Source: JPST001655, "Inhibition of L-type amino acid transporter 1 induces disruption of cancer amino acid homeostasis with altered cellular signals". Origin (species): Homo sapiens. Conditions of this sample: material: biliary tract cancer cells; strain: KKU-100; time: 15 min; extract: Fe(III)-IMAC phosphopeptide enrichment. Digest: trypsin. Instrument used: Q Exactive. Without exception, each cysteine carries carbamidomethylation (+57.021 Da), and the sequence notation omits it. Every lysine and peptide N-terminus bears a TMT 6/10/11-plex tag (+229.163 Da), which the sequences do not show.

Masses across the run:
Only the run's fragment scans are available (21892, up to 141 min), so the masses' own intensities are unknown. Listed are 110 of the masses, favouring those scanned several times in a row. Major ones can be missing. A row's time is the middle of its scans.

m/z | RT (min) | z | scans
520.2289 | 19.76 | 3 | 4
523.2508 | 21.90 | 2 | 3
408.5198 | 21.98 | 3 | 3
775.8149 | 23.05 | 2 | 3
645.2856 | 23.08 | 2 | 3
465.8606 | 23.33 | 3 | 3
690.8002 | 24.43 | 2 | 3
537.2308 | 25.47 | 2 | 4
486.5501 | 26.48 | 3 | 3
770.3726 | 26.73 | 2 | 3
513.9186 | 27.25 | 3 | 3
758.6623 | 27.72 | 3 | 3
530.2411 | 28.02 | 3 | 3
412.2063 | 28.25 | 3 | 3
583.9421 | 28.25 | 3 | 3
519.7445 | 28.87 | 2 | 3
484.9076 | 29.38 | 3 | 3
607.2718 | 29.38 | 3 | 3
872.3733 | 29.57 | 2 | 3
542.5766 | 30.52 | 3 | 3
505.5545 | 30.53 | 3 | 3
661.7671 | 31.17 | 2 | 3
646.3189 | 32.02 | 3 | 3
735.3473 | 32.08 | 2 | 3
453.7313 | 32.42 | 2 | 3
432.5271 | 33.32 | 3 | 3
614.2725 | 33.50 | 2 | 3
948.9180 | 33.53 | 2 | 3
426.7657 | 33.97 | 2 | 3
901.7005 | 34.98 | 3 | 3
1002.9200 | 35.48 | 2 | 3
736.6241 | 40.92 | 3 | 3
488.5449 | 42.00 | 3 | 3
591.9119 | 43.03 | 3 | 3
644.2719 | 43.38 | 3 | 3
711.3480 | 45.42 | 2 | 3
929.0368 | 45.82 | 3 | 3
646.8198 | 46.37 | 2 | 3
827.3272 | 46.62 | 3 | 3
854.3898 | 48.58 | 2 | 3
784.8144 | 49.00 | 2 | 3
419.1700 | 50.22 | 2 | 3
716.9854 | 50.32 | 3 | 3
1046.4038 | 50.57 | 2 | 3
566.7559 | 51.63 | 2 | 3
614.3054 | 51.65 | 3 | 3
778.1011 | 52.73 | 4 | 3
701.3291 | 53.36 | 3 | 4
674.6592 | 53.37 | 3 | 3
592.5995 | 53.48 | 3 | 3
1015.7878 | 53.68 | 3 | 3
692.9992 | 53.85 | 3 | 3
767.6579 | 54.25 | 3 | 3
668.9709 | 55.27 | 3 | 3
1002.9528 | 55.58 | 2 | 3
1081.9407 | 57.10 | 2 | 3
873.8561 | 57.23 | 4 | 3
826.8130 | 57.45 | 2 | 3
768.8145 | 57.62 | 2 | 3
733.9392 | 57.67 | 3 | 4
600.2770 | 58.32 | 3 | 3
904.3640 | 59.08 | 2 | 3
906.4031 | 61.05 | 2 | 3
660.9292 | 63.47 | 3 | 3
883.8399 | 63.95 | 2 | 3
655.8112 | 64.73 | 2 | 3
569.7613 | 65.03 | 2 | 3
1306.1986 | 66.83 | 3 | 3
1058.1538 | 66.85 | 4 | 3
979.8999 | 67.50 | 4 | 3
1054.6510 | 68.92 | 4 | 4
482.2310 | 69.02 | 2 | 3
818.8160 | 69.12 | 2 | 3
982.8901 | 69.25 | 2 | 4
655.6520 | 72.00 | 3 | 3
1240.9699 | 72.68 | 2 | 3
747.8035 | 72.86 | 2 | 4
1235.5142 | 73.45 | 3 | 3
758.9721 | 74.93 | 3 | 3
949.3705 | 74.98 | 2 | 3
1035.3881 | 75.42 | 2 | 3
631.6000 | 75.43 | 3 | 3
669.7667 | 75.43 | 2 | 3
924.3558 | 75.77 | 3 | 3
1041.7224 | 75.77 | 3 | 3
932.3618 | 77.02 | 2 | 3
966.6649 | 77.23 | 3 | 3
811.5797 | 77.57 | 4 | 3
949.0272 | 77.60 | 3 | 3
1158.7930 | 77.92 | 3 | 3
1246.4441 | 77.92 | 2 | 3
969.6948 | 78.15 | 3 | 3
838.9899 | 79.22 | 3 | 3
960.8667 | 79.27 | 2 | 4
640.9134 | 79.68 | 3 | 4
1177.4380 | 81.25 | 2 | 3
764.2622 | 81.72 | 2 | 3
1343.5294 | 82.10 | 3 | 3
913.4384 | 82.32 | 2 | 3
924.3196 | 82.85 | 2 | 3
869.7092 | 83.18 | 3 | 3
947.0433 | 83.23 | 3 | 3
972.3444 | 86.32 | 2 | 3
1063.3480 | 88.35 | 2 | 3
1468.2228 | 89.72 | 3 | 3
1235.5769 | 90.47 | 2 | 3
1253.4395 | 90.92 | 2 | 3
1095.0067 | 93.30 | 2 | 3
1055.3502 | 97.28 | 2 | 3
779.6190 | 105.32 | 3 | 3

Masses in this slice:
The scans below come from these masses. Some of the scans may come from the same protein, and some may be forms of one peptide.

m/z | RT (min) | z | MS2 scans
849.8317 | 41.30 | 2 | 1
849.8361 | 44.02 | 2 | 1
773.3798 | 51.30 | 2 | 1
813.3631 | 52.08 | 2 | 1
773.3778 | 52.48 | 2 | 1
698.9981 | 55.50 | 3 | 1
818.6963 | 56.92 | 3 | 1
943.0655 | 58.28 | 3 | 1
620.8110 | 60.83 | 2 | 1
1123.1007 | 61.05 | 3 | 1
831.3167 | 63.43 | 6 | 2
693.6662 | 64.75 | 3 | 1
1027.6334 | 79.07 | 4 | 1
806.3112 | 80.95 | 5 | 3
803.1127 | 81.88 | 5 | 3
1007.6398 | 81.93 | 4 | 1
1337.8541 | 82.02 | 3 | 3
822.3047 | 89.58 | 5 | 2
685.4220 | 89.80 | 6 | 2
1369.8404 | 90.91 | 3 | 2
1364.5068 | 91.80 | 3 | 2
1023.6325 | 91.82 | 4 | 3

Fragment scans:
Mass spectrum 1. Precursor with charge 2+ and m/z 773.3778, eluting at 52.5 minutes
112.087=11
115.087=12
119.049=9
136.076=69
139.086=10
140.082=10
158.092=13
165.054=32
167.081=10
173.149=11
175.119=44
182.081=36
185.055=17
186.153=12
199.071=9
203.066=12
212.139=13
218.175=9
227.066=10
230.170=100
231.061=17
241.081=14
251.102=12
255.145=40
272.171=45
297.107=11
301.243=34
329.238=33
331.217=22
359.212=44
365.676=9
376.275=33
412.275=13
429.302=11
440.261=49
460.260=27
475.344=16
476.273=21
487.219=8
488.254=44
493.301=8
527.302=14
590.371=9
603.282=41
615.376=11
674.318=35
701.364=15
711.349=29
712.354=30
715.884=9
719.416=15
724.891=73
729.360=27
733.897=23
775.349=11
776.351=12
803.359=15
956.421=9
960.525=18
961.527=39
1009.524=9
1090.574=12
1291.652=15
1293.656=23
Labelled peaks:
m/z 112.087: imm R-NH3
m/z 158.092: y1-NH3
m/z 175.119: y1
m/z 230.170: whole tag
m/z 255.145: y2-NH3
m/z 272.171: y2
m/z 331.217: a1
m/z 359.212: b1
m/z 440.261: y4
m/z 460.260: a2
m/z 488.254: b2
m/z 701.364: a5
m/z 711.349: b5-H2O
m/z 719.416: y7-H3PO4
m/z 729.360: b5
m/z 960.525: y10-H3PO4
Match: EEPGSPLS[+79.9663]PAPR
Match probability: 0.65
Competing matches: EEPGS[+79.9663]PLSPAPR [0.35]
Localization is not certain.
From: MORF4 family associated protein 1 like 2 (MRFAP1L2, B2RBV5)

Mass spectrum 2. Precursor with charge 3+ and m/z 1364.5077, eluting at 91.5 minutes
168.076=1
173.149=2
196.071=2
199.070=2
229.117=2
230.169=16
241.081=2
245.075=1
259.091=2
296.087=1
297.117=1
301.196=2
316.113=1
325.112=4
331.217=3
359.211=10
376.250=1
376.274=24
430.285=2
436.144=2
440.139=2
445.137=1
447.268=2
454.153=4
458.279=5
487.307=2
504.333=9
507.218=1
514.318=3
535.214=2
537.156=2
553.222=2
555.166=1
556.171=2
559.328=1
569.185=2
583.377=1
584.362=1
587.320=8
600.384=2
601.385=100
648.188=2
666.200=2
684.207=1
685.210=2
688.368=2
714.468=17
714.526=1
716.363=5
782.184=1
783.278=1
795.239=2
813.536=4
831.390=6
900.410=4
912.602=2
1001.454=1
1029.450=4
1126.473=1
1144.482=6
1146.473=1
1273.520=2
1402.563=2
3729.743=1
Labelled peaks:
m/z 229.117: internal VE
m/z 230.169: whole tag
m/z 241.081: internal EE-H2O
m/z 245.075: internal ED
m/z 259.091: internal EE
m/z 301.196: y3 2+
m/z 316.113: internal GEE
m/z 331.217: a1
m/z 359.211: b1
m/z 376.274: y1
m/z 430.285: a2
m/z 458.279: b2
m/z 487.307: y2-NH3
m/z 504.333: y2
m/z 559.328: a3
m/z 583.377: y3-H2O
m/z 584.362: y3-NH3
m/z 587.320: b3
m/z 601.385: y3
m/z 688.368: a4
m/z 714.468: y4
m/z 716.363: b4
m/z 813.536: y5
m/z 831.390: b5
m/z 900.410: b6-H3PO4
m/z 912.602: y6
m/z 1029.450: b7-H3PO4
m/z 1144.482: b8-H3PO4
m/z 1273.520: b9-H3PO4
m/z 1402.563: b10-H3PO4
Match: EVEEDS[+79.9663]EDEEMS[+79.9663]EDEEDDS[+79.9663]S[+79.9663]GEEVVIPQK
Match probability: 0.95
Competing matches: none
From: Nucleolin (NCL, P19338)

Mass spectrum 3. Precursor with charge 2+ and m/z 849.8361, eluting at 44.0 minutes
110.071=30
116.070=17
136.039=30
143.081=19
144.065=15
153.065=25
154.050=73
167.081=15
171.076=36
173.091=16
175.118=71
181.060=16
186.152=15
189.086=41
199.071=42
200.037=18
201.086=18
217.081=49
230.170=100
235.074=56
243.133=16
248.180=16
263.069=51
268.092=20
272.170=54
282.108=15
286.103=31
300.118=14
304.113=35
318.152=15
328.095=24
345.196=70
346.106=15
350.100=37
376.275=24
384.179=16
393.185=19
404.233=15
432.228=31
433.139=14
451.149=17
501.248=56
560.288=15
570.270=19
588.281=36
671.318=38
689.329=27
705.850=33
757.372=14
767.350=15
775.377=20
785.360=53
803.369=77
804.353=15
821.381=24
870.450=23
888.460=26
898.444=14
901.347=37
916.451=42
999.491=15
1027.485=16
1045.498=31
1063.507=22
Labelled peaks:
m/z 189.086: y2-H2O
m/z 230.170: whole tag
m/z 304.113: y3-H2O
m/z 345.196: b1
m/z 350.100: internal SM[+15.9949]D
m/z 404.233: a2
m/z 432.228: b2
m/z 451.149: y4-H2O
m/z 501.248: b3-H3PO4
m/z 588.281: b4-H3PO4
m/z 689.329: b5-H3PO4
m/z 803.369: b6-H3PO4
m/z 901.347: b6
m/z 916.451: b7-H3PO4
m/z 1045.498: b8-H3PO4
Match: DSS[+79.9663]STNLESM[+15.9949]DTS
Match probability: 0.45
Competing matches: DSSS[+79.9663]TNLESM[+15.9949]DTS [0.20]; DSSSTNLESM[+15.9949]DT[+79.9663]S [0.15]; DSSSTNLES[+79.9663]M[+15.9949]DTS [0.10]
Localization is not certain.
From: Cullin-associated NEDD8-dissociated protein 1 (CAND1, Q86VP6)

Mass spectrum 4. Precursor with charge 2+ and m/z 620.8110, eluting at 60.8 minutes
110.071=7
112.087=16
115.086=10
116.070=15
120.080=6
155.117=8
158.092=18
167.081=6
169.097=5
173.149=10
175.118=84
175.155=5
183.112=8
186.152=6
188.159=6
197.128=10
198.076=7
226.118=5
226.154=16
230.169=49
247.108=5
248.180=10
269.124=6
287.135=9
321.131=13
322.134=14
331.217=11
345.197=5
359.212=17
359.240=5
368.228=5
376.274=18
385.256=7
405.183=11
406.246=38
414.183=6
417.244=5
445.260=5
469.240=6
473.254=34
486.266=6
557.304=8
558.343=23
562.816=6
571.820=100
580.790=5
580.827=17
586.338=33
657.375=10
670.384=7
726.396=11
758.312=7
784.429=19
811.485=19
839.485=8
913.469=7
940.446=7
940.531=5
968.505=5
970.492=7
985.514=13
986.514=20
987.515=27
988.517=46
Labelled peaks:
m/z 112.087: imm R-NH3
m/z 158.092: y1-NH3
m/z 175.118: y1
m/z 230.169: whole tag
m/z 287.135: y2-NH3
m/z 331.217: a1
m/z 359.212: b1
m/z 417.244: y3
m/z 445.260: a2
m/z 473.254: b2
m/z 486.266: y4-H3PO4
m/z 557.304: y5-H3PO4
m/z 558.343: a3
m/z 571.820: parent-H3PO4 2+
m/z 586.338: b3
m/z 657.375: b4
m/z 670.384: y6-H3PO4
m/z 726.396: b5-H3PO4
m/z 784.429: y7-H3PO4
m/z 839.485: b6-H3PO4
Match: ENLAS[+79.9663]LER
Match probability: 0.99
Competing matches: none
From: MORF4 family associated protein 1 like 2 (MRFAP1L2, B2RBV5)

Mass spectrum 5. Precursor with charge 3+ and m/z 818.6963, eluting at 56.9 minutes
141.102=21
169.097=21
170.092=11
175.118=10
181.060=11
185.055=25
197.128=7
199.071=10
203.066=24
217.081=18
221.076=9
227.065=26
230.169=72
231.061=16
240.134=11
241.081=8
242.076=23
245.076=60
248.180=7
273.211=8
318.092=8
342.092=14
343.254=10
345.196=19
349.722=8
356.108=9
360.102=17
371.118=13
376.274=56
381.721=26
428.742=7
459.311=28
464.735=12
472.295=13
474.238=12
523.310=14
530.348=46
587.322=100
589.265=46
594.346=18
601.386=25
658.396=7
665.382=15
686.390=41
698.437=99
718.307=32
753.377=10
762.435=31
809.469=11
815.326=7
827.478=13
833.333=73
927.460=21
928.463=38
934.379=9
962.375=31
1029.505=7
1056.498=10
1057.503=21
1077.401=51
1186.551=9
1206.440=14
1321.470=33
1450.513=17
Labelled peaks:
m/z 230.169: whole tag
m/z 240.134: internal PAA
m/z 342.092: internal DED-H2O
m/z 345.196: b1
m/z 349.722: y5-CH4SO 2+
m/z 360.102: internal DED
m/z 376.274: y1
m/z 381.721: y5 2+
m/z 459.311: y2-CH4SO
m/z 474.238: b2
m/z 523.310: y2
m/z 530.348: y3-CH4SO
m/z 589.265: b3
m/z 594.346: y3
m/z 601.386: y4-CH4SO
m/z 665.382: y4
m/z 698.437: y5-CH4SO
m/z 718.307: b4
m/z 762.435: y5
m/z 815.326: b5-H2O
m/z 827.478: y6-CH4SO
m/z 833.333: b5
m/z 934.379: a6
m/z 962.375: b6
m/z 1077.401: b7
m/z 1206.440: b8
m/z 1321.470: b9
m/z 1450.513: b10
Match: DEDEDEDEDEIEPAAM[+15.9949]K
Match probability: 0.99
Competing matches: none
From: Nucleolin (NCL, P19338)

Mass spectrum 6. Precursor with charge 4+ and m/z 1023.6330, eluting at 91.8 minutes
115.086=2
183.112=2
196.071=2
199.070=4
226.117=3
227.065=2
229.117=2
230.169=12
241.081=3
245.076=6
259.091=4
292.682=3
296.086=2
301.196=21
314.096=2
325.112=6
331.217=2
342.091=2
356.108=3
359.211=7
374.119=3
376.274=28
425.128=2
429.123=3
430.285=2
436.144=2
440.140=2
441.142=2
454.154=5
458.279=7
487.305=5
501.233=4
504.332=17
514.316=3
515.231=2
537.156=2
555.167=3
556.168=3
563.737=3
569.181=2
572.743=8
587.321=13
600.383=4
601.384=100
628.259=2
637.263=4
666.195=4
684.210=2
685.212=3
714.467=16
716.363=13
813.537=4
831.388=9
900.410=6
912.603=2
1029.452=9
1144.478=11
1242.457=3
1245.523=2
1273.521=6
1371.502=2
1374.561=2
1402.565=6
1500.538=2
The same neutral mass as scan 2, at another charge and at about the same time. The peaks in common include scan 2's b5, y1, y2, y3, y3 2+, y4, y5 and y6.
Labelled peaks:
m/z 226.117: internal PQ
m/z 227.065: internal ED-H2O
m/z 229.117: internal VE
m/z 230.169: whole tag
m/z 241.081: internal EE-H2O
m/z 245.076: internal ED
m/z 259.091: internal EE
m/z 292.682: y3-NH3 2+
m/z 301.196: y3 2+
m/z 331.217: a1
m/z 356.108: internal EED-H2O
m/z 359.211: b1
m/z 374.119: internal EED
m/z 376.274: y1
m/z 430.285: a2
m/z 458.279: b2
m/z 487.305: y2-NH3
m/z 504.332: y2
m/z 587.321: b3
m/z 601.384: y3
m/z 714.467: y4
m/z 716.363: b4
m/z 813.537: y5
m/z 831.388: b5
m/z 900.410: b6-H3PO4
m/z 912.603: y6
m/z 1029.452: b7-H3PO4
m/z 1144.478: b8-H3PO4
m/z 1242.457: b8
m/z 1273.521: b9-H3PO4
m/z 1371.502: b9
m/z 1402.565: b10-H3PO4
m/z 1500.538: b10
Match: EVEEDS[+79.9663]EDEEMS[+79.9663]EDEEDDS[+79.9663]S[+79.9663]GEEVVIPQK
Match probability: 0.99
Competing matches: none
From: Nucleolin (NCL, P19338)

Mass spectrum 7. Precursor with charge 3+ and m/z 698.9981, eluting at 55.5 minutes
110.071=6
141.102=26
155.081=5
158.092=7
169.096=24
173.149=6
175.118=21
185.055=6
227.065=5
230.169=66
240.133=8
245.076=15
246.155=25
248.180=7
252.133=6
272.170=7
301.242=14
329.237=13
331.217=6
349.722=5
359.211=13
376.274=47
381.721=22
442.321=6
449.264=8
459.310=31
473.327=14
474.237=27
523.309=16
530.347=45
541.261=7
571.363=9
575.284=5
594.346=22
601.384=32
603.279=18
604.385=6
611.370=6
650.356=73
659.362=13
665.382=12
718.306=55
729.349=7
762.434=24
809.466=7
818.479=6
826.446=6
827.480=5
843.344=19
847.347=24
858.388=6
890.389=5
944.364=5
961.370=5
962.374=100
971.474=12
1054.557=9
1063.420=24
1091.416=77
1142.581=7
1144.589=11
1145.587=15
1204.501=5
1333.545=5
Compared with scan 5, the neutral mass is about 359.09 Da lighter. Shared peaks include that scan's y1, y2, y3, y4, y5 and y5 2+. Shifted by that mass: scan 5's b4 to 359.211 (b1 here), b5 to 474.237 (b2 here), b6 to 603.279 (b3 here), b7 to 718.306 (b4 here), b8 to 847.347 (b5 here).
Labelled peaks:
m/z 141.102: internal PA-CO
m/z 169.096: internal PA
m/z 227.065: internal DE-H2O
m/z 230.169: whole tag
m/z 240.133: internal PAA
m/z 245.076: internal DE
m/z 331.217: a1
m/z 349.722: y5-CH4SO 2+
m/z 359.211: b1
m/z 376.274: y1
m/z 381.721: y5 2+
m/z 459.310: y2-CH4SO
m/z 474.237: b2
m/z 523.309: y2
m/z 530.347: y3-CH4SO
m/z 575.284: a3
m/z 594.346: y3
m/z 601.384: y4-CH4SO
m/z 603.279: b3
m/z 665.382: y4
m/z 718.306: b4
m/z 762.434: y5
m/z 827.480: y6-CH4SO
m/z 847.347: b5
m/z 944.364: b6-H2O
m/z 962.374: b6
m/z 1063.420: a7
m/z 1091.416: b7
m/z 1204.501: b8
m/z 1333.545: b9
Match: EDEDEDEIEPAAM[+15.9949]K
Match probability: 0.99
Competing matches: none
From: Nucleolin (NCL, P19338)

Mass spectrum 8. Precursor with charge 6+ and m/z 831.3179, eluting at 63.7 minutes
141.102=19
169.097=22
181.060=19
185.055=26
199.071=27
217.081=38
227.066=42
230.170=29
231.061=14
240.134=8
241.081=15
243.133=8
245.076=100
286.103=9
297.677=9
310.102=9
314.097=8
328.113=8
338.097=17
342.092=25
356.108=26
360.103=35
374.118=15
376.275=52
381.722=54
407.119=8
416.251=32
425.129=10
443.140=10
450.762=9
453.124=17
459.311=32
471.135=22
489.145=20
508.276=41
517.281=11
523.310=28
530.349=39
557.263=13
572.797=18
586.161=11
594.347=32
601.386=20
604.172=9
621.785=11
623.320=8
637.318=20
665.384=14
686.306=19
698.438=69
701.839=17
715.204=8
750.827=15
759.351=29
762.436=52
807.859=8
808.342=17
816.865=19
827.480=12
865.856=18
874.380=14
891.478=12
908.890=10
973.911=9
Against scan 5, the neutral mass is about 2528.80 Da heavier. Recurring here: that scan's y1, y2, y3, y4, y5 and y5 2+.
Labelled peaks:
m/z 230.170: whole tag
m/z 240.134: internal PAA
m/z 297.677: y3 2+
m/z 342.092: internal EDD-H2O
m/z 356.108: internal DEE-H2O
m/z 360.103: internal EDD
m/z 374.118: internal DEE
m/z 376.275: y1
m/z 381.722: y5 2+
m/z 416.251: b3 2+
m/z 450.762: b4-H3PO4 2+
m/z 459.311: y2-CH4SO
m/z 489.145: internal EEDD
m/z 508.276: b5-H3PO4 2+
m/z 523.310: y2
m/z 530.349: y3-CH4SO
m/z 557.263: b5 2+
m/z 572.797: b6-H3PO4 2+
m/z 594.347: y3
m/z 601.386: y4-CH4SO
m/z 621.785: b6 2+
m/z 637.318: b7-H3PO4 2+
m/z 665.384: y4
m/z 686.306: b7 2+
m/z 698.438: y5-CH4SO
m/z 701.839: b8-H3PO4 2+
m/z 750.827: b8 2+
m/z 759.351: b9-H3PO4 2+
m/z 762.436: y5
m/z 808.342: b9 2+
m/z 816.865: b10-H3PO4 2+
m/z 827.480: y6-CH4SO
m/z 865.856: b10 2+
m/z 874.380: b11-H3PO4 2+
m/z 891.478: y6
Match: KEDS[+79.9663]DEEEDDDS[+79.9663]EEDEEDDEDEDEDEDEIEPAAM[+15.9949]K
Match probability: 0.90
Competing matches: none
From: Nucleolin (NCL, P19338)

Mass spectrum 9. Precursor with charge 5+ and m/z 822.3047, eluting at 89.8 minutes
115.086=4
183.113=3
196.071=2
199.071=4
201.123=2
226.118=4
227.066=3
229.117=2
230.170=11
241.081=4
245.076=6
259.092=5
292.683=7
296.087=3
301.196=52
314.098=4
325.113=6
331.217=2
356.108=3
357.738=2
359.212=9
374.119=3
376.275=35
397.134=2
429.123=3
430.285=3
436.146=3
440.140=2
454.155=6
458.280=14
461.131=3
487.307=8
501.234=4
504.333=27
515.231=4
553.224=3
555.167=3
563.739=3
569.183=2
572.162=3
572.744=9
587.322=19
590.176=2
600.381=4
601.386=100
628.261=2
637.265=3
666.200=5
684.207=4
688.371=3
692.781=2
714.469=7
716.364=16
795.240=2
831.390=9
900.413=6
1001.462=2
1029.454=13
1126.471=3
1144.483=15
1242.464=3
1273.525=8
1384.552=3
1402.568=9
Against scan 6, this peptide measures about 15.98 Da heavier. The peaks in common include that scan's b4, b5, b8, y1, y2, y3, y3 2+ and y4.
Labelled peaks:
m/z 201.123: internal VE-CO
m/z 226.118: internal PQ
m/z 227.066: internal ED-H2O
m/z 229.117: internal VE
m/z 230.170: whole tag
m/z 241.081: internal EE-H2O
m/z 245.076: internal ED
m/z 259.092: internal EE
m/z 292.683: y3-NH3 2+
m/z 301.196: y3 2+
m/z 331.217: a1
m/z 356.108: internal EED-H2O
m/z 357.738: y4 2+
m/z 359.212: b1
m/z 374.119: internal EED
m/z 376.275: y1
m/z 430.285: a2
m/z 458.280: b2
m/z 487.307: y2-NH3
m/z 504.333: y2
m/z 587.322: b3
m/z 601.386: y3
m/z 688.371: a4
m/z 714.469: y4
m/z 716.364: b4
m/z 831.390: b5
m/z 900.413: b6-H3PO4
m/z 1029.454: b7-H3PO4
m/z 1144.483: b8-H3PO4
m/z 1242.464: b8
m/z 1273.525: b9-H3PO4
m/z 1402.568: b10-H3PO4
Match: EVEEDS[+79.9663]EDEEM[+15.9949]S[+79.9663]EDEEDDS[+79.9663]S[+79.9663]GEEVVIPQK
Match probability: 0.99
Competing matches: none
From: Nucleolin (NCL, P19338)

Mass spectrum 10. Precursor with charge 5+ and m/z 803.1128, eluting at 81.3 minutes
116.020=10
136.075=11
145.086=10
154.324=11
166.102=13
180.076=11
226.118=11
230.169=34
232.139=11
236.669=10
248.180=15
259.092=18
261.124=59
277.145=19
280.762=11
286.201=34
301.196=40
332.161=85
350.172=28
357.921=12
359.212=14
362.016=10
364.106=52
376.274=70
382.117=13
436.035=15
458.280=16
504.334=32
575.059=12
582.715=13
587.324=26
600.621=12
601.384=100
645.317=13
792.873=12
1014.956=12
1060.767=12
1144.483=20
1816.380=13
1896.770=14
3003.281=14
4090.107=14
Labelled peaks:
m/z 230.169: whole tag
m/z 301.196: y3 2+
m/z 359.212: b1
m/z 376.274: y1
m/z 458.280: b2
m/z 504.334: y2
m/z 587.324: b3
m/z 601.384: y3
m/z 1144.483: b8-H3PO4
Match: EVEEDS[+79.9663]EDEEMS[+79.9663]EDEEDDS[+79.9663]SGEEVVIPQK
Match probability: 0.30
Competing matches: EVEEDS[+79.9663]EDEEMS[+79.9663]EDEEDDSS[+79.9663]GEEVVIPQK [0.30]; EVEEDS[+79.9663]EDEEMSEDEEDDS[+79.9663]S[+79.9663]GEEVVIPQK [0.25]
Localization is not certain.
From: Nucleolin (NCL, P19338)

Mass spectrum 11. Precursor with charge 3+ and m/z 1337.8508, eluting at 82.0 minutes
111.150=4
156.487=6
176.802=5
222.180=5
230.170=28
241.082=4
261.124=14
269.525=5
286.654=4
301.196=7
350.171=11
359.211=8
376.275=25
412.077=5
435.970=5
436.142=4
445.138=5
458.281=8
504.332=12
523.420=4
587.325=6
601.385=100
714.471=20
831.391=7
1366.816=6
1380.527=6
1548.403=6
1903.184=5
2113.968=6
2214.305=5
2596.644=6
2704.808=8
Labelled peaks:
m/z 230.170: whole tag
m/z 301.196: y3 2+
m/z 359.211: b1
m/z 376.275: y1
m/z 412.077: internal EDS[+79.9663]
m/z 458.281: b2
m/z 504.332: y2
m/z 587.325: b3
m/z 601.385: y3
m/z 714.471: y4
m/z 831.391: b5
Match: EVEEDS[+79.9663]EDEEMSEDEEDDS[+79.9663]S[+79.9663]GEEVVIPQK
Match probability: 0.25
Competing matches: EVEEDS[+79.9663]EDEEMS[+79.9663]EDEEDDS[+79.9663]SGEEVVIPQK [0.25]; EVEEDS[+79.9663]EDEEMS[+79.9663]EDEEDDSS[+79.9663]GEEVVIPQK [0.25]; EVEEDSEDEEMS[+79.9663]EDEEDDS[+79.9663]S[+79.9663]GEEVVIPQK [0.05]
Localization is not certain.
From: Nucleolin (NCL, P19338)

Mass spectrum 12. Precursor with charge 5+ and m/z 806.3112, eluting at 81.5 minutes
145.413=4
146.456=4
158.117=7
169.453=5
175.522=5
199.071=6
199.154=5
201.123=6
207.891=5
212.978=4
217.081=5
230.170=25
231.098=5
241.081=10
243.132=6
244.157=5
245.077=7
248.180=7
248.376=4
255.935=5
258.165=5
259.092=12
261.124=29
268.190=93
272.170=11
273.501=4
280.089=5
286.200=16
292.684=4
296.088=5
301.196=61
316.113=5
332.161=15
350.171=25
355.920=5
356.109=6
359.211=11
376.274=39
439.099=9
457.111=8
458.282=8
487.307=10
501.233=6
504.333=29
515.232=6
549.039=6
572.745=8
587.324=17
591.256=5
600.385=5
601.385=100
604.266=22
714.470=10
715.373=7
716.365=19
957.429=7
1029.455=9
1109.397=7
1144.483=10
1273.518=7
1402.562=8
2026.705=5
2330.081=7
Labelled peaks:
m/z 217.081: internal ED-CO
m/z 230.170: whole tag
m/z 231.098: internal EE-CO
m/z 241.081: internal EE-H2O
m/z 244.157: y2-NH3 2+
m/z 245.077: internal ED
m/z 259.092: internal EE
m/z 292.684: y3-NH3 2+
m/z 301.196: y3 2+
m/z 316.113: internal GEE
m/z 359.211: b1
m/z 376.274: y1
m/z 458.282: b2
m/z 487.307: y2-NH3
m/z 504.333: y2
m/z 587.324: b3
m/z 601.385: y3
m/z 714.470: y4
m/z 716.365: b4
m/z 1029.455: b7-H3PO4
m/z 1144.483: b8-H3PO4
m/z 1273.518: b9-H3PO4
m/z 1402.562: b10-H3PO4
Match: EVEEDS[+79.9663]EDEEM[+15.9949]S[+79.9663]EDEEDDS[+79.9663]SGEEVVIPQK
Match probability: 0.35
Competing matches: EVEEDS[+79.9663]EDEEM[+15.9949]S[+79.9663]EDEEDDSS[+79.9663]GEEVVIPQK [0.30]; EVEEDS[+79.9663]EDEEM[+15.9949]SEDEEDDS[+79.9663]S[+79.9663]GEEVVIPQK [0.25]
Localization is not certain.
From: Nucleolin (NCL, P19338)

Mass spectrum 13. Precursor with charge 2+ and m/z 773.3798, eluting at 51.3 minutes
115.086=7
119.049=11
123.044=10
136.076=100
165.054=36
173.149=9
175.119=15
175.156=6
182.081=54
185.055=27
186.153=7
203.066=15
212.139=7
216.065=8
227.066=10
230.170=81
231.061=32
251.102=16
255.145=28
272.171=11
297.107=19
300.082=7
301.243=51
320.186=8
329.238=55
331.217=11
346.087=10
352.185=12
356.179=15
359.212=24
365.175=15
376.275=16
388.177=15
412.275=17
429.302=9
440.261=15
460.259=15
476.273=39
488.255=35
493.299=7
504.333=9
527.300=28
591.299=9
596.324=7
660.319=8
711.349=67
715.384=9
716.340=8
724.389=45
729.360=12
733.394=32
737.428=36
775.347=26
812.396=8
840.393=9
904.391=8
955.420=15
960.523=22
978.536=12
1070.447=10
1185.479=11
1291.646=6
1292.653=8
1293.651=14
Labelled peaks:
m/z 175.119: y1
m/z 230.170: whole tag
m/z 255.145: y2-NH3
m/z 272.171: y2
m/z 331.217: a1
m/z 359.212: b1
m/z 440.261: y4
m/z 460.259: a2
m/z 488.255: b2
m/z 711.349: b5-H3PO4
m/z 724.389: parent-H3PO4 2+
m/z 737.428: y7
m/z 960.523: y10-H3PO4
Match: EEPGS[+79.9663]PLSPAPR
Match probability: 0.99
Competing matches: none
From: MORF4 family associated protein 1 like 2 (MRFAP1L2, B2RBV5)

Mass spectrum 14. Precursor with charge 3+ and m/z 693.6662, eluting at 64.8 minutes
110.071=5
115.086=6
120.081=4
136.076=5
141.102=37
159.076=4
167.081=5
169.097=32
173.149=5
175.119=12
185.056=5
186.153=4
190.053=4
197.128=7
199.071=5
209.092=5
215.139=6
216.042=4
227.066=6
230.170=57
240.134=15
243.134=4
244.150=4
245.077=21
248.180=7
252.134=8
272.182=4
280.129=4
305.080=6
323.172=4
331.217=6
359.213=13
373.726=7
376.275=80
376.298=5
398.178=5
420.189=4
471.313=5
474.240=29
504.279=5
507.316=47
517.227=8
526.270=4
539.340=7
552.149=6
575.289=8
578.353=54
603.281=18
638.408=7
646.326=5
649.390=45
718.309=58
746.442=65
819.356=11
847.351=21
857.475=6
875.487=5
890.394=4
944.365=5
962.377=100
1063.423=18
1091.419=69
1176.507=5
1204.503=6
Relative to scan 7, the neutral mass is about 16.00 Da lighter. Recurring here: scan 7's b2, b3, b4, b5, b6, b7, b8 and y1. Shifted by that mass, divided by the ion's charge: that scan's y2 to 507.316, y3 to 578.353, y4 to 649.390, y5 to 746.442, y5 2+ to 373.726.
Labelled peaks:
m/z 141.102: internal PA-CO
m/z 169.097: internal PA
m/z 215.139: internal EI-CO
m/z 227.066: internal DE-H2O
m/z 230.170: whole tag
m/z 240.134: internal PAA
m/z 243.134: internal EI
m/z 245.077: internal DE
m/z 331.217: a1
m/z 359.213: b1
m/z 373.726: y5 2+
m/z 376.275: y1
m/z 474.240: b2
m/z 507.316: y2
m/z 575.289: a3
m/z 578.353: y3
m/z 603.281: b3
m/z 649.390: y4
m/z 718.309: b4
m/z 746.442: y5
m/z 819.356: a5
m/z 847.351: b5
m/z 857.475: y6-H2O
m/z 875.487: y6
m/z 944.365: b6-H2O
m/z 962.377: b6
m/z 1063.423: a7
m/z 1091.419: b7
m/z 1176.507: a8
m/z 1204.503: b8
Match: EDEDEDEIEPAAMK
Match probability: 0.99
Competing matches: none
From: Nucleolin (NCL, P19338)

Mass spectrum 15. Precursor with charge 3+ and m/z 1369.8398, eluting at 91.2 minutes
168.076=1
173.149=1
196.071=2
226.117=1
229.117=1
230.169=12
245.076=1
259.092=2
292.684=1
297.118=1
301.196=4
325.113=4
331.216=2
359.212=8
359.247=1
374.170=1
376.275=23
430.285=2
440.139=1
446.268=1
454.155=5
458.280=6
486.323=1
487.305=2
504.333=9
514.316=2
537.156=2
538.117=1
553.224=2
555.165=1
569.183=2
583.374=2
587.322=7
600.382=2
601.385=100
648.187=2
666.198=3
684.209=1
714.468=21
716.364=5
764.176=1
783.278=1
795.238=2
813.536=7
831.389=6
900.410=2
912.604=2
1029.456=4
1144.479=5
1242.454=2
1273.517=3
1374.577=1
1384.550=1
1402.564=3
The same neutral mass as scan 9, at another charge. Shared peaks include scan 9's b4, b5, b8, y1, y2, y3, y3 2+ and y4.
Labelled peaks:
m/z 226.117: internal PQ
m/z 229.117: internal VE
m/z 230.169: whole tag
m/z 245.076: internal ED
m/z 259.092: internal EE
m/z 292.684: y3-NH3 2+
m/z 301.196: y3 2+
m/z 331.216: a1
m/z 359.212: b1
m/z 359.247: y1-NH3
m/z 376.275: y1
m/z 430.285: a2
m/z 458.280: b2
m/z 486.323: y2-H2O
m/z 487.305: y2-NH3
m/z 504.333: y2
m/z 583.374: y3-H2O
m/z 587.322: b3
m/z 601.385: y3
m/z 714.468: y4
m/z 716.364: b4
m/z 813.536: y5
m/z 831.389: b5
m/z 900.410: b6-H3PO4
m/z 912.604: y6
m/z 1029.456: b7-H3PO4
m/z 1144.479: b8-H3PO4
m/z 1242.454: b8
m/z 1273.517: b9-H3PO4
m/z 1402.564: b10-H3PO4
Match: EVEEDS[+79.9663]EDEEM[+15.9949]S[+79.9663]EDEEDDS[+79.9663]S[+79.9663]GEEVVIPQK
Match probability: 0.98
Competing matches: none
From: Nucleolin (NCL, P19338)

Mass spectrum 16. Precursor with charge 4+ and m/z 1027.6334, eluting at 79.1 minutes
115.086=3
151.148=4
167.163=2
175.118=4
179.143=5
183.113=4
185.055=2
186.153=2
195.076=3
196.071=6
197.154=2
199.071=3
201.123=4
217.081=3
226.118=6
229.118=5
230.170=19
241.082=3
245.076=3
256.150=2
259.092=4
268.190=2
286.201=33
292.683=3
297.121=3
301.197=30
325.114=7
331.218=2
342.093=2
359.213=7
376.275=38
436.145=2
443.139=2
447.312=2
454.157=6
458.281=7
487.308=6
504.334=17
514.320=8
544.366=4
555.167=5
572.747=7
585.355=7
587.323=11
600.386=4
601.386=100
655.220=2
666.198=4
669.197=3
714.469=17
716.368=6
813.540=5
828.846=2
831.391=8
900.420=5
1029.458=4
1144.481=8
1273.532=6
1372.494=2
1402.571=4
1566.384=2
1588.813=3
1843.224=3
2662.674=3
Same neutral mass as scan 15, at another charge, but 12 min earlier. The peaks in common include that scan's b4, b5, y1, y2, y3, y3 2+, y4 and y5.
Labelled peaks:
m/z 201.123: internal VE-CO
m/z 217.081: internal ED-CO
m/z 226.118: internal PQ
m/z 229.118: internal VE
m/z 230.170: whole tag
m/z 241.082: internal EE-H2O
m/z 245.076: internal ED
m/z 259.092: internal EE
m/z 292.683: y3-NH3 2+
m/z 301.197: y3 2+
m/z 331.218: a1
m/z 359.213: b1
m/z 376.275: y1
m/z 458.281: b2
m/z 487.308: y2-NH3
m/z 504.334: y2
m/z 587.323: b3
m/z 601.386: y3
m/z 714.469: y4
m/z 716.368: b4
m/z 813.540: y5
m/z 831.391: b5
m/z 900.420: b6-H3PO4
m/z 1029.458: b7-H3PO4
m/z 1144.481: b8-H3PO4
m/z 1273.532: b9-H3PO4
m/z 1402.571: b10-H3PO4
Match: EVEEDS[+79.9663]EDEEM[+15.9949]S[+79.9663]EDEEDDS[+79.9663]S[+79.9663]GEEVVIPQK
Match probability: 0.98
Competing matches: none
From: Nucleolin (NCL, P19338)

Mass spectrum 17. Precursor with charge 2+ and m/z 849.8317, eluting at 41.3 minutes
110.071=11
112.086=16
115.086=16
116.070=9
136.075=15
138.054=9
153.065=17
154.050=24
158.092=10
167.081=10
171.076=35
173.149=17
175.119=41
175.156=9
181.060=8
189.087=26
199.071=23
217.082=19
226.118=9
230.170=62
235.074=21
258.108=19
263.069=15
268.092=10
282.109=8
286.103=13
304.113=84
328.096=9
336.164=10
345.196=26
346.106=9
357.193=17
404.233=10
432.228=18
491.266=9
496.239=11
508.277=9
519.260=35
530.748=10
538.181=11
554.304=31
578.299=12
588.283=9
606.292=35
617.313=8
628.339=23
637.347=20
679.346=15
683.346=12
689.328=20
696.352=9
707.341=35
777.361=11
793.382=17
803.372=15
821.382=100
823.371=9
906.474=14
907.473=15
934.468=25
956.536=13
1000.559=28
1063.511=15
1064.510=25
Labelled peaks:
m/z 189.087: y2-H2O
m/z 230.170: whole tag
m/z 304.113: y3-H2O
m/z 345.196: b1
m/z 404.233: a2
m/z 432.228: b2
m/z 491.266: a3
m/z 519.260: b3
m/z 538.181: y5-H3PO4
m/z 578.299: a4
m/z 588.283: b4-H2O
m/z 606.292: b4
m/z 679.346: a5
m/z 689.328: b5-H2O
m/z 707.341: b5
m/z 793.382: a6
m/z 803.372: b6-H2O
m/z 821.382: b6
m/z 906.474: a7
m/z 907.473: a7 13C
m/z 934.468: b7
m/z 1063.511: b8
Match: DSSSTNLES[+79.9663]M[+15.9949]DTS
Match probability: 0.35
Competing matches: DSSSTNLESM[+15.9949]DTS[+79.9663] [0.30]; DSSSTNLESM[+15.9949]DT[+79.9663]S [0.30]
Localization is not certain.
From: Cullin-associated NEDD8-dissociated protein 1 (CAND1, Q86VP6)

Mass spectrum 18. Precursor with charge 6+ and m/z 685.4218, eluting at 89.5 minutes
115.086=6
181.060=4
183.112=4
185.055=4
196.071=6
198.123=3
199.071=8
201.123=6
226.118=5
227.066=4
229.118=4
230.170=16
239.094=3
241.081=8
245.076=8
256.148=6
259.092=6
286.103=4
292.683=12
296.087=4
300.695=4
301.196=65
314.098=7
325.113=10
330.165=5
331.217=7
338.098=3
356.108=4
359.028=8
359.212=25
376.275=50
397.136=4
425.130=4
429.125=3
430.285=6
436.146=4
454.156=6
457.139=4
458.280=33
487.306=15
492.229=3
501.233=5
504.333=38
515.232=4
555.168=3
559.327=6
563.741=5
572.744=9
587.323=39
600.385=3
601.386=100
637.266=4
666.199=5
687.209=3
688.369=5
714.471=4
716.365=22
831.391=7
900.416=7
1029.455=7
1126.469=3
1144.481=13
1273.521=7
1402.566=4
The same neutral mass as scan 9, in a different charge state and at about the same time. The peaks in common include scan 9's b3, b4, b5, y1, y2, y3, y3 2+ and y4.
Labelled peaks:
m/z 198.123: internal PQ-CO
m/z 201.123: internal VE-CO
m/z 226.118: internal PQ
m/z 227.066: internal ED-H2O
m/z 229.118: internal VE
m/z 230.170: whole tag
m/z 241.081: internal EE-H2O
m/z 245.076: internal ED
m/z 259.092: internal EE
m/z 292.683: y3-NH3 2+
m/z 301.196: y3 2+
m/z 331.217: a1
m/z 359.212: b1
m/z 376.275: y1
m/z 430.285: a2
m/z 458.280: b2
m/z 487.306: y2-NH3
m/z 504.333: y2
m/z 559.327: a3
m/z 587.323: b3
m/z 601.386: y3
m/z 688.369: a4
m/z 714.471: y4
m/z 716.365: b4
m/z 831.391: b5
m/z 900.416: b6-H3PO4
m/z 1029.455: b7-H3PO4
m/z 1144.481: b8-H3PO4
m/z 1273.521: b9-H3PO4
m/z 1402.566: b10-H3PO4
Match: EVEEDS[+79.9663]EDEEM[+15.9949]S[+79.9663]EDEEDDS[+79.9663]S[+79.9663]GEEVVIPQK
Match probability: 0.98
Competing matches: none
From: Nucleolin (NCL, P19338)

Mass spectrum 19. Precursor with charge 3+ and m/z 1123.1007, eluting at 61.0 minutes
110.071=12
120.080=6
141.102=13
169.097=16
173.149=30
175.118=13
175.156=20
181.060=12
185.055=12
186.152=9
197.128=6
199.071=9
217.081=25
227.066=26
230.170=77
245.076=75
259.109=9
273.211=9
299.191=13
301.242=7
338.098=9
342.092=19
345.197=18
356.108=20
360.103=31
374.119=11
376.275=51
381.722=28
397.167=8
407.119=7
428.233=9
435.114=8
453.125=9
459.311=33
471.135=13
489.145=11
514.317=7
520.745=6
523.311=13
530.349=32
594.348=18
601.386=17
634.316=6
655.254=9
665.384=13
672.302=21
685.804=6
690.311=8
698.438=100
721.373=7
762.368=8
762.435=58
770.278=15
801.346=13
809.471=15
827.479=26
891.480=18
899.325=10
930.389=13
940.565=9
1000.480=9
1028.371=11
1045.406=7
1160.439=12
Relative to scan 8, the neutral mass is about 1615.58 Da lighter. The peaks in common include scan 8's y1, y2, y3, y4, y5, y5 2+ and y6.
Labelled peaks:
m/z 230.170: whole tag
m/z 342.092: internal EDD-H2O
m/z 356.108: internal EED-H2O
m/z 360.103: internal EDD
m/z 374.119: internal EED
m/z 376.275: y1
m/z 381.722: y5 2+
m/z 397.167: b1
m/z 428.233: b2-H3PO4
m/z 459.311: y2-CH4SO
m/z 489.145: internal DEED
m/z 523.311: y2
m/z 530.349: y3-CH4SO
m/z 594.348: y3
m/z 601.386: y4-CH4SO
m/z 655.254: b3
m/z 665.384: y4
m/z 672.302: b4-H3PO4
m/z 698.438: y5-CH4SO
m/z 762.435: y5
m/z 770.278: b4
m/z 801.346: b5-H3PO4
m/z 827.479: y6-CH4SO
m/z 891.480: y6
m/z 899.325: b5
m/z 930.389: b6-H3PO4
m/z 940.565: y7-CH4SO
m/z 1028.371: b6
m/z 1045.406: b7-H3PO4
m/z 1160.439: b8-H3PO4
Match: S[+79.9663]EEDEEDDEDEDEDEDEIEPAAM[+15.9949]K
Match probability: 0.99
Competing matches: none
From: Nucleolin (NCL, P19338)

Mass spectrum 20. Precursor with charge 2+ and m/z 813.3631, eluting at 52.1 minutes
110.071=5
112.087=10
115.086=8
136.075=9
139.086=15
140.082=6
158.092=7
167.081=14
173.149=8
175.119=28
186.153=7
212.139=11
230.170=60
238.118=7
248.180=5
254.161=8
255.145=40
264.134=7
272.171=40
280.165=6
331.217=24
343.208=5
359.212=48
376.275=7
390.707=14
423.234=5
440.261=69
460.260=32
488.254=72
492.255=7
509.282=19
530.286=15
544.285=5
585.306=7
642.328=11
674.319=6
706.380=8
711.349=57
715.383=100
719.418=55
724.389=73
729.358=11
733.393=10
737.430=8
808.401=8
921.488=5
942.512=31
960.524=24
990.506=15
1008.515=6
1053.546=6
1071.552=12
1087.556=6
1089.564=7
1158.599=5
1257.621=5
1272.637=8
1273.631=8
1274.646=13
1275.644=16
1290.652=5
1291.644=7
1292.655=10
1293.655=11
Compared with scan 13, the neutral mass is about 79.97 Da heavier. Shared peaks include that scan's b1, b2, y1, y2 and y4.
Labelled peaks:
m/z 112.087: imm R-NH3
m/z 158.092: y1-NH3
m/z 175.119: y1
m/z 230.170: whole tag
m/z 254.161: y2-H2O
m/z 255.145: y2-NH3
m/z 272.171: y2
m/z 331.217: a1
m/z 343.208: y3
m/z 359.212: b1
m/z 423.234: y4-NH3
m/z 440.261: y4
m/z 460.260: a2
m/z 488.254: b2
m/z 509.282: y5-H3PO4
m/z 585.306: b3
m/z 642.328: b4
m/z 711.349: b5-H3PO4
m/z 719.418: y7-H3PO4
m/z 808.401: b6-H3PO4
m/z 921.488: b7-H3PO4
Match: EEPGS[+79.9663]PLS[+79.9663]PAPR
Match probability: 0.99
Competing matches: none
From: MORF4 family associated protein 1 like 2 (MRFAP1L2, B2RBV5)

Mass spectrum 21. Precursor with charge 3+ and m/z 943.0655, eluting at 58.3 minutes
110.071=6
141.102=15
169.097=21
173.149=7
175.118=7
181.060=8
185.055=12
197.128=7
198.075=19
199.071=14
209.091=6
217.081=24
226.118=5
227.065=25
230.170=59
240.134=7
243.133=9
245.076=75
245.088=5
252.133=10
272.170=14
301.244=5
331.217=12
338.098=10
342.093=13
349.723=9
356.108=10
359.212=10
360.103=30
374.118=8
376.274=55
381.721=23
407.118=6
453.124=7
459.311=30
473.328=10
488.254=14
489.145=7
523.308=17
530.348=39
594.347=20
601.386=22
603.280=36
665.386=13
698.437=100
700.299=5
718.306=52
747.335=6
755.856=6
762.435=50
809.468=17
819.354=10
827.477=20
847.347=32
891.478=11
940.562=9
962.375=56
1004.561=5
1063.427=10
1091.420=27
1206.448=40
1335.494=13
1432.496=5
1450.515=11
Against scan 5, this peptide measures about 373.11 Da heavier. Shared peaks include scan 5's y1, y2, y3, y4, y5 and y5 2+. Moved by the same mass: scan 5's b1 to 718.306 (b4 here), b2 to 847.347 (b5 here), b3 to 962.375 (b6 here), b4 to 1091.420 (b7 here), b5 to 1206.448 (b8 here).
Labelled peaks:
m/z 141.102: internal PA-CO
m/z 169.097: internal PA
m/z 217.081: internal ED-CO
m/z 227.065: internal ED-H2O
m/z 230.170: whole tag
m/z 240.134: internal PAA
m/z 243.133: internal EI
m/z 245.076: internal ED
m/z 331.217: a1
m/z 342.093: internal EDD-H2O
m/z 349.723: y5-CH4SO 2+
m/z 356.108: internal EDE-H2O
m/z 359.212: b1
m/z 360.103: internal EDD
m/z 374.118: internal EDE
m/z 376.274: y1
m/z 381.721: y5 2+
m/z 459.311: y2-CH4SO
m/z 488.254: b2
m/z 489.145: internal EDDE
m/z 523.308: y2
m/z 530.348: y3-CH4SO
m/z 594.347: y3
m/z 601.386: y4-CH4SO
m/z 603.280: b3
m/z 665.386: y4
m/z 698.437: y5-CH4SO
m/z 700.299: b4-H2O
m/z 718.306: b4
m/z 762.435: y5
m/z 819.354: a5
m/z 827.477: y6-CH4SO
m/z 847.347: b5
m/z 891.478: y6
m/z 940.562: y7-CH4SO
m/z 962.375: b6
m/z 1004.561: y7
m/z 1063.427: a7
m/z 1091.420: b7
m/z 1206.448: b8
m/z 1335.494: b9
m/z 1432.496: b10-H2O
m/z 1450.515: b10
Match: EEDDEDEDEDEDEIEPAAM[+15.9949]K
Match probability: 0.99
Competing matches: none
From: Nucleolin (NCL, P19338)

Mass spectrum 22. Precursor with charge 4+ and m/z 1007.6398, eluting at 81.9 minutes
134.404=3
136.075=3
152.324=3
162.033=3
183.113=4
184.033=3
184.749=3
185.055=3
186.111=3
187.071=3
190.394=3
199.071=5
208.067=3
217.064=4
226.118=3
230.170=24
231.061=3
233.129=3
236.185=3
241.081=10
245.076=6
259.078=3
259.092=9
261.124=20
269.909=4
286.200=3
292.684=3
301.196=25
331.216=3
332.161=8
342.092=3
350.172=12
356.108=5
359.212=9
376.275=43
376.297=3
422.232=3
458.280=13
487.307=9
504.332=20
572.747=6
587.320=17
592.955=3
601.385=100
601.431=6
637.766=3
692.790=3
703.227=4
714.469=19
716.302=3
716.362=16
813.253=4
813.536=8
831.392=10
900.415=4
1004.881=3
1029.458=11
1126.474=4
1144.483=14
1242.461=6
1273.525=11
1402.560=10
Labelled peaks:
m/z 187.071: internal GE
m/z 226.118: internal PQ
m/z 230.170: whole tag
m/z 231.061: internal DD
m/z 241.081: internal EE-H2O
m/z 245.076: internal ED
m/z 259.092: internal EE
m/z 292.684: y3-NH3 2+
m/z 301.196: y3 2+
m/z 331.216: a1
m/z 359.212: b1
m/z 376.275: y1
m/z 458.280: b2
m/z 487.307: y2-NH3
m/z 504.332: y2
m/z 587.320: b3
m/z 601.385: y3
m/z 714.469: y4
m/z 716.362: b4
m/z 813.536: y5
m/z 831.392: b5
m/z 900.415: b6-H3PO4
m/z 1029.458: b7-H3PO4
m/z 1144.483: b8-H3PO4
m/z 1242.461: b8
m/z 1273.525: b9-H3PO4
m/z 1402.560: b10-H3PO4
Match: EVEEDS[+79.9663]EDEEM[+15.9949]S[+79.9663]EDEEDDS[+79.9663]SGEEVVIPQK
Match probability: 0.35
Competing matches: EVEEDS[+79.9663]EDEEM[+15.9949]S[+79.9663]EDEEDDSS[+79.9663]GEEVVIPQK [0.35]; EVEEDS[+79.9663]EDEEM[+15.9949]SEDEEDDS[+79.9663]S[+79.9663]GEEVVIPQK [0.30]
Localization is not certain.
From: Nucleolin (NCL, P19338)

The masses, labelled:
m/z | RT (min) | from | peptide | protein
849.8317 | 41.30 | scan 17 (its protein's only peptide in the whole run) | DSSSTNLES[+79.9663]M[+15.9949]DTS (site uncertain) | CAND1 (rests on one peptide)
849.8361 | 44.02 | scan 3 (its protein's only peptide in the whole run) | DSS[+79.9663]STNLESM[+15.9949]DTS (site uncertain) | CAND1 (rests on one peptide)
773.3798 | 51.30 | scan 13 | EEPGS[+79.9663]PLSPAPR | MRFAP1L2
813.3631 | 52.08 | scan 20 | EEPGS[+79.9663]PLS[+79.9663]PAPR | MRFAP1L2
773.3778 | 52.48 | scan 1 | EEPGSPLS[+79.9663]PAPR (site uncertain) | MRFAP1L2
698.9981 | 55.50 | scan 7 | EDEDEDEIEPAAM[+15.9949]K | NCL
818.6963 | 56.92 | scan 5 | DEDEDEDEDEIEPAAM[+15.9949]K | NCL
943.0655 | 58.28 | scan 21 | EEDDEDEDEDEDEIEPAAM[+15.9949]K | NCL
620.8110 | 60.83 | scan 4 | ENLAS[+79.9663]LER | MRFAP1L2
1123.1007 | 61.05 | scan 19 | S[+79.9663]EEDEEDDEDEDEDEDEIEPAAM[+15.9949]K | NCL
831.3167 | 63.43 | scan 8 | KEDS[+79.9663]DEEEDDDS[+79.9663]EEDEEDDEDEDEDEDEIEPAAM[+15.9949]K | NCL
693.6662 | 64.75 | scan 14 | EDEDEDEIEPAAMK | NCL
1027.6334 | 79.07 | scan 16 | EVEEDS[+79.9663]EDEEM[+15.9949]S[+79.9663]EDEEDDS[+79.9663]S[+79.9663]GEEVVIPQK | NCL
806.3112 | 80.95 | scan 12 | EVEEDS[+79.9663]EDEEM[+15.9949]S[+79.9663]EDEEDDS[+79.9663]SGEEVVIPQK (site uncertain) | NCL
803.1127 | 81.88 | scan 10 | EVEEDS[+79.9663]EDEEMS[+79.9663]EDEEDDS[+79.9663]SGEEVVIPQK (site uncertain) | NCL
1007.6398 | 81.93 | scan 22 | EVEEDS[+79.9663]EDEEM[+15.9949]S[+79.9663]EDEEDDS[+79.9663]SGEEVVIPQK (site uncertain) | NCL
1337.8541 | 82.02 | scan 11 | EVEEDS[+79.9663]EDEEMSEDEEDDS[+79.9663]S[+79.9663]GEEVVIPQK (site uncertain) | NCL
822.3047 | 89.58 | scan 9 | EVEEDS[+79.9663]EDEEM[+15.9949]S[+79.9663]EDEEDDS[+79.9663]S[+79.9663]GEEVVIPQK | NCL
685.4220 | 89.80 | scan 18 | EVEEDS[+79.9663]EDEEM[+15.9949]S[+79.9663]EDEEDDS[+79.9663]S[+79.9663]GEEVVIPQK | NCL
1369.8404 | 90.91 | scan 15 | EVEEDS[+79.9663]EDEEM[+15.9949]S[+79.9663]EDEEDDS[+79.9663]S[+79.9663]GEEVVIPQK | NCL
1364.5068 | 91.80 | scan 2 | EVEEDS[+79.9663]EDEEMS[+79.9663]EDEEDDS[+79.9663]S[+79.9663]GEEVVIPQK | NCL
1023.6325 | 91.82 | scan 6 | EVEEDS[+79.9663]EDEEMS[+79.9663]EDEEDDS[+79.9663]S[+79.9663]GEEVVIPQK | NCL

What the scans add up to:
- Scans 1, 4, 13 and 20: 2 peptides of MORF4 family associated protein 1 like 2 (MRFAP1L2, B2RBV5). These scans cover residues 14-25 and 29-36 of its 119 residues.
- Scans 2, 5, 6, 7, 8, 9, 10, 11, 12, 14, 15, 16, 18, 19, 21 and 22: 6 peptides of Nucleolin (NCL, P19338). These scans cover residues 23-51 and 142-176 of its 710 residues.